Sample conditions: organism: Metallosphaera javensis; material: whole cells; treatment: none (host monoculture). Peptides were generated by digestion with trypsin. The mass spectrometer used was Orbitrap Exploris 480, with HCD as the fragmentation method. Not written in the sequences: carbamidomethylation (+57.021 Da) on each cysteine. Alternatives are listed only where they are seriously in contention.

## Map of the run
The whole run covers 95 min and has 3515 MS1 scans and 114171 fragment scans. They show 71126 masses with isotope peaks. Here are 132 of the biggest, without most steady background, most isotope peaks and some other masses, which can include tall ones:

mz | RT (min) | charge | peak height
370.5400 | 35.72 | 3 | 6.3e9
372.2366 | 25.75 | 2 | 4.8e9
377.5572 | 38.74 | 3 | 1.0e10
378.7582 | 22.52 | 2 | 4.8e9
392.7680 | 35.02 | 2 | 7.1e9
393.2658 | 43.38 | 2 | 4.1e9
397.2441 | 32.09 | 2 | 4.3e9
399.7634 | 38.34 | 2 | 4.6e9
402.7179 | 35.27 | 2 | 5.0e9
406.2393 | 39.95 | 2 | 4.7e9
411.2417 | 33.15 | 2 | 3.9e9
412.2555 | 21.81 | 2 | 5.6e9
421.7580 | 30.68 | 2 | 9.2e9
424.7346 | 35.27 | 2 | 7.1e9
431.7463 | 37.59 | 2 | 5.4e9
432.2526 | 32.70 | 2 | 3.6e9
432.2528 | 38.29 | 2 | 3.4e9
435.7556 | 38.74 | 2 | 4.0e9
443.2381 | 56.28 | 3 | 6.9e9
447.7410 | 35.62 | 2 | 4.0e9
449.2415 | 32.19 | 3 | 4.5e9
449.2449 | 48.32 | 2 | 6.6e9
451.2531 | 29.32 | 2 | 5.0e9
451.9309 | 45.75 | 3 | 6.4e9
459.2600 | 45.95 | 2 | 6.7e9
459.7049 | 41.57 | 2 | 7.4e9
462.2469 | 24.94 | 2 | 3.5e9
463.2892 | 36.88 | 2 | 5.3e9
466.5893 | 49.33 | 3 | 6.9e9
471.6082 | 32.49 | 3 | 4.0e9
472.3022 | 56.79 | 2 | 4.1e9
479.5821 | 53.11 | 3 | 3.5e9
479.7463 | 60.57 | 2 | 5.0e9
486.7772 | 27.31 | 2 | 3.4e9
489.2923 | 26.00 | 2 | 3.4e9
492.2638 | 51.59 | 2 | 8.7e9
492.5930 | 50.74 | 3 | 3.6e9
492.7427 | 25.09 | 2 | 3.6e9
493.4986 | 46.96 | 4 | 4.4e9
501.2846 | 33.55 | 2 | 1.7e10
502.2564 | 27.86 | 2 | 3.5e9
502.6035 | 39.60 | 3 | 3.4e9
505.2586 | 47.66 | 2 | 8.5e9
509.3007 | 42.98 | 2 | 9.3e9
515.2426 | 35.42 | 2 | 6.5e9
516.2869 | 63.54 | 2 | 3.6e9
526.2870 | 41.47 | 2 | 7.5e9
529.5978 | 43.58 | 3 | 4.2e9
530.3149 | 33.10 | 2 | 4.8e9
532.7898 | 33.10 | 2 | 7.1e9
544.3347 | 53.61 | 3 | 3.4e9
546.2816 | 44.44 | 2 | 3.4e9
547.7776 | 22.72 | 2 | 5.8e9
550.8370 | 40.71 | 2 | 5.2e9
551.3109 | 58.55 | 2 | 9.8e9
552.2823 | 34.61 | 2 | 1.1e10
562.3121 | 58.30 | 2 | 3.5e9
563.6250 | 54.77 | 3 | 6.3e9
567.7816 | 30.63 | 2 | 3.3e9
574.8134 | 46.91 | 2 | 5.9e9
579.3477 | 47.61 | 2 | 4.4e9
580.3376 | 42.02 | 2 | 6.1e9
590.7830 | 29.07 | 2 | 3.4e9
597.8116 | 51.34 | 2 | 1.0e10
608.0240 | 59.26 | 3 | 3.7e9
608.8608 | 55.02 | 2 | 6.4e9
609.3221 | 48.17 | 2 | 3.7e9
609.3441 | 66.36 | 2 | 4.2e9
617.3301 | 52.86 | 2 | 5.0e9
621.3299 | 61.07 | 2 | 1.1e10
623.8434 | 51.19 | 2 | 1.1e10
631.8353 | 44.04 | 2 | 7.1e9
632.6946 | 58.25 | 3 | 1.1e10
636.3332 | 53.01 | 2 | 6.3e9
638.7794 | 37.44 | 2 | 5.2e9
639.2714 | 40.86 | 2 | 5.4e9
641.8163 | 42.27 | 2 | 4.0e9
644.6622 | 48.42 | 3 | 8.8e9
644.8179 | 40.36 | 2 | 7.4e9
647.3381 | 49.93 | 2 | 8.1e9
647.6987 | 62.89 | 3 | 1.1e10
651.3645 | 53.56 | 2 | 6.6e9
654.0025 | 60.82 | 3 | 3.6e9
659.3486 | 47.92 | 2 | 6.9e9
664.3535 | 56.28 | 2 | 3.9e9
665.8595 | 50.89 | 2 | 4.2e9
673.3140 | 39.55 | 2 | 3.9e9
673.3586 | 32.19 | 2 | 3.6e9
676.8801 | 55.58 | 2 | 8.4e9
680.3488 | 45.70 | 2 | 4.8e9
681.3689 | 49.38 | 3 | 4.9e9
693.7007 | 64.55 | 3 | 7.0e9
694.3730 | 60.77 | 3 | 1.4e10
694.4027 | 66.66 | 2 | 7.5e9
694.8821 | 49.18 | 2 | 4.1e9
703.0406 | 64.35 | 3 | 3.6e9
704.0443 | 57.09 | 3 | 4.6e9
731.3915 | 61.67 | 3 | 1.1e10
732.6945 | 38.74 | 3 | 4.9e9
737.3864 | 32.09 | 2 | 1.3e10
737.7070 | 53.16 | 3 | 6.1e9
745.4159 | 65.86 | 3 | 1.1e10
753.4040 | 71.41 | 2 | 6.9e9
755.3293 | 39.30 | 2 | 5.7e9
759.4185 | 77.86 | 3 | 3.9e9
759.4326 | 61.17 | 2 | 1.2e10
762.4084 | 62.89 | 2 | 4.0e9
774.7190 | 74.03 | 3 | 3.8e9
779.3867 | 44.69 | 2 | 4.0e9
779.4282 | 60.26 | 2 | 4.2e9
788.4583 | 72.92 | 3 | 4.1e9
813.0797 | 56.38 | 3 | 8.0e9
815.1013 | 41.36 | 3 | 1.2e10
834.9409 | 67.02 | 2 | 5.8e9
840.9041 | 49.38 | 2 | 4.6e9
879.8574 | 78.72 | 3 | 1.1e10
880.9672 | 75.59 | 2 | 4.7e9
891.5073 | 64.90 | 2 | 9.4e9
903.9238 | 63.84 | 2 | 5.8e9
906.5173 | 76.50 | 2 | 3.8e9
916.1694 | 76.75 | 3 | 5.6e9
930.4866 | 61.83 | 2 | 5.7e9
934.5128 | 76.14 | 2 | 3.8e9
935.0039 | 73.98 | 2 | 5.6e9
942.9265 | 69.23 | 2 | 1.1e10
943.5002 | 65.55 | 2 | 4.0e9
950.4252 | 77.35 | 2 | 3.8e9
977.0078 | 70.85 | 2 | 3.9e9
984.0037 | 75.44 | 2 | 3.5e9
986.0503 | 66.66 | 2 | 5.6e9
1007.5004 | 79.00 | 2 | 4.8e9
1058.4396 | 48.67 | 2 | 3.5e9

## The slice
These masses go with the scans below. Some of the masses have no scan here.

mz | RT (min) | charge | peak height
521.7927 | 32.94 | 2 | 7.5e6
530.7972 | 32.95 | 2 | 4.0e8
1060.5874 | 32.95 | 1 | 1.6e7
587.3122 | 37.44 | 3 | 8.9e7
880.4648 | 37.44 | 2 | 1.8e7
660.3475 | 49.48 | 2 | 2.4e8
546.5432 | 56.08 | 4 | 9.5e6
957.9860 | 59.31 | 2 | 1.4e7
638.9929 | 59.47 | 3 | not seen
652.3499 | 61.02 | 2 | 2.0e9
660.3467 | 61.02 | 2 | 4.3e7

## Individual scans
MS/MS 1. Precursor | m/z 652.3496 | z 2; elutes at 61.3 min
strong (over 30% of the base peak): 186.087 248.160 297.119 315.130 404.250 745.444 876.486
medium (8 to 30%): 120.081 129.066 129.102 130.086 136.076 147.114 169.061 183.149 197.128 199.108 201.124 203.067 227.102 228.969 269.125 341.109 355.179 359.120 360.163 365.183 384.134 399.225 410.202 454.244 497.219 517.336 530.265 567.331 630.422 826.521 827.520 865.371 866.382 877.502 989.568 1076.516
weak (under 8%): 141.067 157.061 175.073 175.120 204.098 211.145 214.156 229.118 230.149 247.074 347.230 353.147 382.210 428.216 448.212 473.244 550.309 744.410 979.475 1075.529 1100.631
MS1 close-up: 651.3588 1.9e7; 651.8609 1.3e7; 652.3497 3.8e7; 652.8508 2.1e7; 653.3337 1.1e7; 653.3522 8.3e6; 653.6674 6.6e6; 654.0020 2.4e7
Peptide: EGQLMDIIGVTK
Estimated confidence: 0.99
Explained peaks:
| m/z | ion |
|---|---|
| 129.10 | y1-H2O |
| 130.09 | y1-NH3 |
| 147.11 | y1 |
| 169.06 | b2-H2O |
| 186.09 | GQ internal |
| 201.12 | VT internal |
| 229.12 | DI internal |
| 230.15 | y2-H2O |
| 247.07 | MD internal |
| 248.16 | y2 |
| 297.12 | b3-H2O |
| 315.13 | b3 |
| 347.23 | y3 |
| 399.23 | DIIG internal |
| 404.25 | y4 |
| 410.20 | b4-H2O |
| 428.22 | b4 |
| 473.24 | LMDI internal |
| 517.34 | y5 |
| 550.31 | y10-H2O 2+ |
| 630.42 | y6 |
| 745.44 | y7 |
| 876.49 | y8 |
| 989.57 | y9 |

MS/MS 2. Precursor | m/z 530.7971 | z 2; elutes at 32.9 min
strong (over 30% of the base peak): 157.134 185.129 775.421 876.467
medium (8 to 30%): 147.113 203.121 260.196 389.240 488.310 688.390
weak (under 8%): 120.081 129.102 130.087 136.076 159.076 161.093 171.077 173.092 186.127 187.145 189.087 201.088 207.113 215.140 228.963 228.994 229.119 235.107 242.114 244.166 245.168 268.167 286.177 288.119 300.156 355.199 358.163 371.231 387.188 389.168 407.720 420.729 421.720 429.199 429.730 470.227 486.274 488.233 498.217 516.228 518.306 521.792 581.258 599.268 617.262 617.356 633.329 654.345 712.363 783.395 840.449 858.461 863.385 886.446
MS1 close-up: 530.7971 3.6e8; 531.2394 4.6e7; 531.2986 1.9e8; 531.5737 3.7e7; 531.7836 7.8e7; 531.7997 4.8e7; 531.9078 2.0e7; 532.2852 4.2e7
Peptide: ALTSAEVEIK
Estimated confidence: 0.99
Explained peaks:
| m/z | ion |
|---|---|
| 129.10 | y1-H2O |
| 130.09 | y1-NH3 |
| 147.11 | y1 |
| 157.13 | a2 |
| 159.08 | SA internal |
| 161.09 | TS-CO internal |
| 171.08 | TS-H2O internal |
| 173.09 | AE-CO internal |
| 185.13 | b2 |
| 187.15 | LT-CO internal |
| 189.09 | TS internal |
| 201.09 | AE internal |
| 215.14 | LT internal |
| 229.12 | EV internal |
| 260.20 | y2 |
| 268.17 | b3-H2O |
| 286.18 | b3 |
| 288.12 | SAE internal |
| 300.16 | AEV internal |
| 355.20 | b4-H2O |
| 358.16 | EVE internal |
| 371.23 | y3-H2O |
| 387.19 | SAEV internal |
| 389.17 | TSAE internal |
| 389.24 | y3 |
| 429.20 | AEVE internal |
| 429.73 | y8-H2O 2+ |
| 486.27 | y9-H2O 2+ |
| 488.31 | y4 |
| 521.79 | p-H2O 2+ |
| 617.36 | y5 |
| 654.35 | b7-H2O |
| 688.39 | y6 |
| 775.42 | y7 |
| 783.40 | b8-H2O |
| 858.46 | y8-H2O |
| 876.47 | y8 |

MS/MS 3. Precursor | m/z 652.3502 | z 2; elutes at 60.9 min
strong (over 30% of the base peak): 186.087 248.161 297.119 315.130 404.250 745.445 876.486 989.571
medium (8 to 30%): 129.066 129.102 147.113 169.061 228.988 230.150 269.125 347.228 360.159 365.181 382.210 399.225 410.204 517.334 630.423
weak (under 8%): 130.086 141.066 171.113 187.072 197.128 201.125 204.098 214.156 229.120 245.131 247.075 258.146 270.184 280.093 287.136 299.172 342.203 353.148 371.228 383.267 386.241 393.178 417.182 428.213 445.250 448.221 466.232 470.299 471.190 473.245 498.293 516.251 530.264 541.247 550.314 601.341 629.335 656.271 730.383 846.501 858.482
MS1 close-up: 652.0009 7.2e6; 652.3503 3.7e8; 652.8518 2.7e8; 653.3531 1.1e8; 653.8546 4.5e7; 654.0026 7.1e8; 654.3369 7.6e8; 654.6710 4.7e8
The same precursor as scan 1 and at about the same time. The peaks in common include that scan's y2, y3, y4, y5, y6, y7, y8 and y9.
Peptide: EGQLMDIIGVTK
Estimated confidence: 0.99
Explained peaks:
| m/z | ion |
|---|---|
| 129.10 | y1-H2O |
| 130.09 | y1-NH3 |
| 147.11 | y1 |
| 169.06 | b2-H2O |
| 171.11 | IG internal |
| 186.09 | GQ internal |
| 187.07 | b2 |
| 201.13 | VT internal |
| 229.12 | DI internal |
| 230.15 | y2-H2O |
| 245.13 | LM internal |
| 247.08 | MD internal |
| 248.16 | y2 |
| 258.15 | GVT internal |
| 287.14 | a3 |
| 297.12 | b3-H2O |
| 299.17 | GQL internal |
| 315.13 | b3 |
| 342.20 | DII internal |
| 347.23 | y3 |
| 360.16 | LMD internal |
| 371.23 | IGVT internal |
| 383.27 | IIGV internal |
| 386.24 | y4-H2O |
| 399.23 | DIIG internal |
| 404.25 | y4 |
| 410.20 | b4-H2O |
| 428.21 | b4 |
| 473.25 | LMDI internal |
| 517.33 | y5 |
| 541.25 | b5-H2O |
| 550.31 | y10-H2O 2+ |
| 630.42 | y6 |
| 656.27 | b6-H2O |
| 745.45 | y7 |
| 858.48 | y8-H2O |
| 876.49 | y8 |
| 989.57 | y9 |

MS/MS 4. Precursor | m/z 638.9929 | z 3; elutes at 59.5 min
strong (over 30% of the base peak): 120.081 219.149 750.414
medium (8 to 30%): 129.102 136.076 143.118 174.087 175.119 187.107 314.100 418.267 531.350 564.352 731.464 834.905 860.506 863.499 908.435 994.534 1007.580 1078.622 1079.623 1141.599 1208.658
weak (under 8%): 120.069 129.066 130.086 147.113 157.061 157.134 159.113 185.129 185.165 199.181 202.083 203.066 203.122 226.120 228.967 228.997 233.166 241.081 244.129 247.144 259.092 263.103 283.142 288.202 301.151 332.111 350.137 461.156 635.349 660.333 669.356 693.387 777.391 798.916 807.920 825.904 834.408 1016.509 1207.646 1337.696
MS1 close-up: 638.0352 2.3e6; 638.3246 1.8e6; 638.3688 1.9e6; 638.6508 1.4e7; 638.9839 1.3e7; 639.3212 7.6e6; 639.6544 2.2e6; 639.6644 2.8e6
Peptide: NSVETDKFMLGEYIIR
Estimated confidence: 0.99
Explained peaks:
| m/z | ion |
|---|---|
| 120.08 | immonium F |
| 136.08 | immonium Y |
| 159.11 | SV-CO internal |
| 174.09 | a2 |
| 175.12 | y1 |
| 187.11 | SV internal |
| 202.08 | b2 |
| 244.13 | DK internal |
| 283.14 | b3-H2O |
| 288.20 | y2 |
| 301.15 | b3 |
| 350.14 | GEY internal |
| 564.35 | y4 |
| 635.35 | y10 2+ |
| 693.39 | y5 |
| 750.41 | y6 |
| 798.92 | y13-H2O 2+ |
| 807.92 | y13 2+ |
| 863.50 | y7 |
| 994.53 | y8 |
| 1141.60 | y9 |

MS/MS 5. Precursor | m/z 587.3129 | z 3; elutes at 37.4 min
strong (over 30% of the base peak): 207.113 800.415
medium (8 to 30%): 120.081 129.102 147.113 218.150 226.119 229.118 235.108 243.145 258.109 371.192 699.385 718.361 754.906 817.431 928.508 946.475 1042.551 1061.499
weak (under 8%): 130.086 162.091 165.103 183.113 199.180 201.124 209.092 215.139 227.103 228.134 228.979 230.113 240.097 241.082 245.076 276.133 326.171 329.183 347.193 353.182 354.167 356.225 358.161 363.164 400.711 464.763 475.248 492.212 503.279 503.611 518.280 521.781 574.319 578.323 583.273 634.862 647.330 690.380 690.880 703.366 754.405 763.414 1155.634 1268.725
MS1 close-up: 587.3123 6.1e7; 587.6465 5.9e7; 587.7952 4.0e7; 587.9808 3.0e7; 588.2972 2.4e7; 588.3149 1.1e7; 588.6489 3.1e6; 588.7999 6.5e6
Peptide: SFQELINKPEVQEAK
Estimated confidence: 0.99
Explained peaks:
| m/z | ion |
|---|---|
| 120.08 | immonium F |
| 129.10 | y1-H2O |
| 130.09 | y1-NH3 |
| 147.11 | y1 |
| 201.12 | y2-NH3 |
| 207.11 | a2 |
| 209.09 | PE-H2O internal |
| 218.15 | y2 |
| 227.10 | PE internal |
| 228.13 | IN internal |
| 230.11 | QE-CO internal |
| 235.11 | b2 |
| 240.10 | QE-H2O internal |
| 243.15 | NK internal |
| 258.11 | QE internal |
| 276.13 | FQ internal |
| 326.17 | PEV internal |
| 329.18 | y3-H2O |
| 347.19 | y3 |
| 353.18 | QEL-H2O internal |
| 363.16 | b3 |
| 371.19 | QEL internal |
| 400.71 | y7 2+ |
| 464.76 | y8 2+ |
| 475.25 | y4 |
| 492.21 | b4 |
| 521.78 | y9 2+ |
| 574.32 | y5 |
| 578.32 | y10 2+ |
| 583.27 | PEVQE internal |
| 634.86 | y11 2+ |
| 690.38 | y12-H2O 2+ |
| 690.88 | y12-H2O 2+ M+1 |
| 699.39 | y12 2+ |
| 703.37 | y6 |
| 754.41 | y13-H2O 2+ |
| 754.91 | y13-NH3 2+ |
| 763.41 | y13 2+ |
| 800.42 | y7 |
| 928.51 | y8 |
| 1042.55 | y9 |
| 1155.63 | y10 |
| 1268.73 | y11 |
Likely co-fragmented peptide: IDEVAELEEK (2+, m/z 587.80): b2 229.12, b3 358.16, y4 518.28, y6 718.36, y7 817.43, y8 946.48, y9 1061.50

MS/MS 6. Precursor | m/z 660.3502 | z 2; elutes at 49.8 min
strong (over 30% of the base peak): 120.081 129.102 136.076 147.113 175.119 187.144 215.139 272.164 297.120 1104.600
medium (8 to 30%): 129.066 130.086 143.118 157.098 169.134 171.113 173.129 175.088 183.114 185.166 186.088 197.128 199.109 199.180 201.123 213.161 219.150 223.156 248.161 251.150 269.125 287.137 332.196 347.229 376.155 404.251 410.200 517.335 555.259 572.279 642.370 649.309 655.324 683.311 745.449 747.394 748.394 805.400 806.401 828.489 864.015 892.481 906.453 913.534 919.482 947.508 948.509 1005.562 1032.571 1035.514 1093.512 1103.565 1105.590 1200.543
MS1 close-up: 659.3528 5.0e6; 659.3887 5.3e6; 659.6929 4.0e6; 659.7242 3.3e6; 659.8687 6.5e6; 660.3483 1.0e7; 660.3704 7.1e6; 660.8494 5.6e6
Against scan 3, the neutral mass is about 16.00 Da heavier. The peaks in common include scan 3's y1, y2, y3, y4, y5 and y7. Shifted by that mass: that scan's y8 to 892.48, y9 to 1005.56.
Peptide: EGQLM(ox)DIIGVTK
Estimated confidence: 0.99
Explained peaks:
| m/z | ion |
|---|---|
| 129.10 | y1-H2O |
| 130.09 | y1-NH3 |
| 147.11 | y1 |
| 248.16 | y2 |
| 287.14 | a3 |
| 297.12 | b3-H2O |
| 347.23 | y3 |
| 404.25 | y4 |
| 410.20 | b4-H2O |
| 517.34 | y5 |
| 745.45 | y7 |
| 828.49 | y8-CH4SO |
| 892.48 | y8 |
| 1005.56 | y9 |

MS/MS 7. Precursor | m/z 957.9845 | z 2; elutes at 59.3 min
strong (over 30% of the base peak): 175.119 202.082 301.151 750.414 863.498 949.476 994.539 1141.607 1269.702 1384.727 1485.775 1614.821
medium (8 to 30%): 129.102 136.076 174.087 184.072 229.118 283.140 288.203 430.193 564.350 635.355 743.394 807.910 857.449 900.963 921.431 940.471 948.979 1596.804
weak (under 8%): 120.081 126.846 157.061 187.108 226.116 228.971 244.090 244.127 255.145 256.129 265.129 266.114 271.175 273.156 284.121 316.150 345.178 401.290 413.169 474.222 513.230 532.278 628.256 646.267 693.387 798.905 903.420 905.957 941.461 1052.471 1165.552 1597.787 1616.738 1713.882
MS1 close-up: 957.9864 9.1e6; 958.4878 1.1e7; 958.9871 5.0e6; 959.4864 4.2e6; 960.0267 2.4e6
Same neutral mass as scan 4, in a different charge state and at about the same time. The peaks in common include that scan's y4, y5, y6, y7, y8, y9, y10 2+ and y13 2+.
Peptide: NSVETDKFMLGEYIIR
Estimated confidence: 0.99
Explained peaks:
| m/z | ion |
|---|---|
| 120.08 | immonium F |
| 136.08 | immonium Y |
| 174.09 | a2 |
| 175.12 | y1 |
| 184.07 | b2-H2O |
| 187.11 | SV internal |
| 202.08 | b2 |
| 229.12 | VE internal |
| 271.18 | y2-NH3 |
| 273.16 | a3 |
| 283.14 | b3-H2O |
| 284.12 | b3-NH3 |
| 288.20 | y2 |
| 301.15 | b3 |
| 316.15 | SVE internal |
| 345.18 | TDK internal |
| 401.29 | y3 |
| 413.17 | b4-NH3 |
| 430.19 | b4 |
| 474.22 | ETDK internal |
| 513.23 | b5-H2O |
| 564.35 | y4 |
| 628.26 | b6-H2O |
| 635.36 | y10 2+ |
| 646.27 | b6 |
| 693.39 | y5 |
| 743.39 | y12 2+ |
| 750.41 | y6 |
| 798.91 | y13-H2O 2+ |
| 807.91 | y13 2+ |
| 857.45 | y14 2+ |
| 863.50 | y7 |
| 900.96 | y15 2+ |
| 903.42 | b8-H2O |
| 921.43 | b8 |
| 948.98 | p-H2O 2+ |
| 949.48 | p-NH3 2+ |
| 994.54 | y8 |
| 1052.47 | b9 |
| 1141.61 | y9 |
| 1165.55 | b10 |
| 1269.70 | y10 |
| 1384.73 | y11 |
| 1485.78 | y12 |
| 1596.80 | y13-H2O |
| 1597.79 | y13-NH3 |
| 1614.82 | y13 |
| 1713.88 | y14 |

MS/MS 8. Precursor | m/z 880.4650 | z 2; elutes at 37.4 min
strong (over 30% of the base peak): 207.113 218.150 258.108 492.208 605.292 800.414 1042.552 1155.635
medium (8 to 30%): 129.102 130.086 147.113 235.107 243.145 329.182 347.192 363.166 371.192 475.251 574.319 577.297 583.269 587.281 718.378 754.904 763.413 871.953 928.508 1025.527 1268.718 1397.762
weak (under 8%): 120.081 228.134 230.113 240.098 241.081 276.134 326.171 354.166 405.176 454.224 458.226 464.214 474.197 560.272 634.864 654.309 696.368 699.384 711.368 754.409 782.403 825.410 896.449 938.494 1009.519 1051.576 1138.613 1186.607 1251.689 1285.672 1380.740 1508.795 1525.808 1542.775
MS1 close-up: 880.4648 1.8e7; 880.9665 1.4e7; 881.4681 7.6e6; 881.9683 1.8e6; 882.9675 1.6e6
The same neutral mass as scan 5, in a different charge state and at about the same time. Recurring here: that scan's y7, y8, y9, y10, y11, y11 2+, y12 2+ and y13 2+.
Peptide: SFQELINKPEVQEAK
Estimated confidence: 0.99
Explained peaks:
| m/z | ion |
|---|---|
| 120.08 | immonium F |
| 129.10 | y1-H2O |
| 130.09 | y1-NH3 |
| 147.11 | y1 |
| 207.11 | a2 |
| 218.15 | y2 |
| 228.13 | IN internal |
| 230.11 | QE-CO internal |
| 235.11 | b2 |
| 240.10 | QE-H2O internal |
| 243.15 | NK internal |
| 258.11 | QE internal |
| 276.13 | FQ internal |
| 326.17 | PEV internal |
| 329.18 | y3-H2O |
| 347.19 | y3 |
| 363.17 | b3 |
| 371.19 | QEL internal |
| 405.18 | FQE internal |
| 458.23 | y4-NH3 |
| 464.21 | a4 |
| 474.20 | b4-H2O |
| 475.25 | y4 |
| 492.21 | b4 |
| 574.32 | y5 |
| 577.30 | a5 |
| 583.27 | PEVQE internal |
| 587.28 | b5-H2O |
| 605.29 | b5 |
| 634.86 | y11 2+ |
| 654.31 | PEVQEA internal |
| 699.38 | y12 2+ |
| 718.38 | b6 |
| 754.41 | y13-H2O 2+ |
| 754.90 | y13-NH3 2+ |
| 763.41 | y13 2+ |
| 782.40 | y7-H2O |
| 800.41 | y7 |
| 871.95 | p-NH3 2+ |
| 928.51 | y8 |
| 1025.53 | y9-NH3 |
| 1042.55 | y9 |
| 1138.61 | y10-NH3 |
| 1155.64 | y10 |
| 1186.61 | b10 |
| 1251.69 | y11-NH3 |
| 1268.72 | y11 |
| 1285.67 | b11 |
| 1380.74 | y12-NH3 |
| 1397.76 | y12 |
| 1508.80 | y13-NH3 |
| 1525.81 | y13 |
| 1542.78 | b13 |

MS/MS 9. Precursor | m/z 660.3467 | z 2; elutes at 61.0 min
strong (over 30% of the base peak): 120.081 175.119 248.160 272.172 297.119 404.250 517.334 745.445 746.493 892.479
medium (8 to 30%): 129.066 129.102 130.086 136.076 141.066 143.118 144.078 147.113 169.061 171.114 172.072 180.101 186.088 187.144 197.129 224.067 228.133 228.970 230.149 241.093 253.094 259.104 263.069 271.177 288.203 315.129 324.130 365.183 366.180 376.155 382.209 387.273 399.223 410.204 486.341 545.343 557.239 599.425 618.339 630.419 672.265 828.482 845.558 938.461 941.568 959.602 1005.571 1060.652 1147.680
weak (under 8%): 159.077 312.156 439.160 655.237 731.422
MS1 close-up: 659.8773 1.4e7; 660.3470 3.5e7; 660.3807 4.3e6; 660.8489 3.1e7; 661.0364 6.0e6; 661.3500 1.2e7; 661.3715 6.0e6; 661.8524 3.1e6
Same precursor as scan 6, but 11 min later. Shared peaks include that scan's y1, y2, y4, y5, y7, y8 and y9.
Peptide: EGQLM(ox)DIIGVTK
Estimated confidence: 0.99
Explained peaks:
| m/z | ion |
|---|---|
| 129.10 | y1-H2O |
| 130.09 | y1-NH3 |
| 147.11 | y1 |
| 159.08 | a2 |
| 169.06 | b2-H2O |
| 230.15 | y2-H2O |
| 248.16 | y2 |
| 297.12 | b3-H2O |
| 315.13 | b3 |
| 376.16 | LM(ox)D internal |
| 399.22 | DIIG internal |
| 404.25 | y4 |
| 410.20 | b4-H2O |
| 517.33 | y5 |
| 557.24 | b5-H2O |
| 630.42 | y6 |
| 672.27 | b6-H2O |
| 745.45 | y7 |
| 828.48 | y8-CH4SO |
| 892.48 | y8 |
| 941.57 | y9-CH4SO |
| 1005.57 | y9 |

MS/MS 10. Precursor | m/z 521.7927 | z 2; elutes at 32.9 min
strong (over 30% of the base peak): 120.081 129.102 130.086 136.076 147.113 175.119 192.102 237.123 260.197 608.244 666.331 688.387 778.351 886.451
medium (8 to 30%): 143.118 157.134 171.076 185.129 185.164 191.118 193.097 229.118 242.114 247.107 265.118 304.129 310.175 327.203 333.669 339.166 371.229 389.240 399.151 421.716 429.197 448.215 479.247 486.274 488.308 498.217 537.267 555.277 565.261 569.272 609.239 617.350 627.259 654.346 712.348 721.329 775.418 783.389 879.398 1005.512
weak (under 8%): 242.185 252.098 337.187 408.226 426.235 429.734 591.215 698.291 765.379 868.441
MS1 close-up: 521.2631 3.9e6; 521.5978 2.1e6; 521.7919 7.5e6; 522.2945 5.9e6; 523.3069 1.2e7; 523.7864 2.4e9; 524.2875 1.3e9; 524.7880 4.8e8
Compared with scan 2, this peptide measures about 18.01 Da lighter. Shared peaks include that scan's b2, y1, y2, y3, y4, y5, y6 and y7.
Peptide: ALT(-h2o)SAEVEIK
Estimated confidence: 0.90
Explained peaks:
| m/z | ion |
|---|---|
| 129.10 | y1-H2O |
| 130.09 | y1-NH3 |
| 147.11 | y1 |
| 157.13 | a2 |
| 185.13 | b2 |
| 242.11 | T(-h2o)SA internal |
| 242.19 | y2-H2O |
| 260.20 | y2 |
| 337.19 | b4-H2O |
| 371.23 | y3-H2O |
| 389.24 | y3 |
| 408.23 | b5-H2O |
| 426.24 | b5 |
| 429.20 | AEVE internal |
| 429.73 | y8 2+ |
| 486.27 | y9 2+ |
| 488.31 | y4 |
| 537.27 | b6-H2O |
| 555.28 | b6 |
| 617.35 | y5 |
| 654.35 | b7 |
| 688.39 | y6 |
| 765.38 | b8-H2O |
| 775.42 | y7 |
| 783.39 | b8 |

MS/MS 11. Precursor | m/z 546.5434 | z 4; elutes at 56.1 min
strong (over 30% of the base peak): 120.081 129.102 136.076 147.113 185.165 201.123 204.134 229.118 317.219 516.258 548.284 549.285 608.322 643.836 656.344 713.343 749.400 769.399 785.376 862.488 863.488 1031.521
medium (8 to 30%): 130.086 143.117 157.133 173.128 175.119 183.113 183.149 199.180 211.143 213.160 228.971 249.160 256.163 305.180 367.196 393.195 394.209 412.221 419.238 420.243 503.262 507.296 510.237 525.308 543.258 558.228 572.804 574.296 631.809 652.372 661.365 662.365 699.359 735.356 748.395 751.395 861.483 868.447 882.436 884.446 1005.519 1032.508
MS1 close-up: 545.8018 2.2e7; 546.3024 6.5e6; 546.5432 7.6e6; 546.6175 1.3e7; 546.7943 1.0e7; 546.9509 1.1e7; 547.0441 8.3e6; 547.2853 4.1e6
Peptide: IPNSIMIQAAIFVHDKEEK
Estimated confidence: 0.99
Explained peaks:
| m/z | ion |
|---|---|
| 120.08 | immonium F |
| 129.10 | y1-H2O |
| 130.09 | y1-NH3 |
| 147.11 | y1 |
| 183.15 | a2 |
| 211.14 | b2 |
| 256.16 | AAI internal |
| 393.20 | y6 2+ |
| 394.21 | b4-H2O |
| 412.22 | b4 |
| 507.30 | b5-H2O |
| 516.26 | y8 2+ |
| 525.31 | b5 |
| 543.26 | PNSIM internal |
| 572.80 | y9 2+ |
| 608.32 | y10 2+ |
| 643.84 | y11 2+ |
| 656.34 | b6 |
| 699.36 | y12-NH3 2+ |
| 785.38 | y6 |
| 884.45 | y7 |
| 1031.52 | y8 |

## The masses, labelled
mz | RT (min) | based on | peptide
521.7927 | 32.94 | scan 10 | ALT(-h2o)SAEVEIK
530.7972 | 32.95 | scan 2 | ALTSAEVEIK
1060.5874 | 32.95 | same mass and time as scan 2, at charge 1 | ALTSAEVEIK
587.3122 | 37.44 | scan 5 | SFQELINKPEVQEAK
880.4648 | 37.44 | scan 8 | SFQELINKPEVQEAK
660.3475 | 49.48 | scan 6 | EGQLM(ox)DIIGVTK
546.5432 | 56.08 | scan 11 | IPNSIMIQAAIFVHDKEEK
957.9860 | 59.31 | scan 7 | NSVETDKFMLGEYIIR
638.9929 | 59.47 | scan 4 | NSVETDKFMLGEYIIR
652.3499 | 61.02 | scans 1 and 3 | EGQLMDIIGVTK
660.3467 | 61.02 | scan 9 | EGQLM(ox)DIIGVTK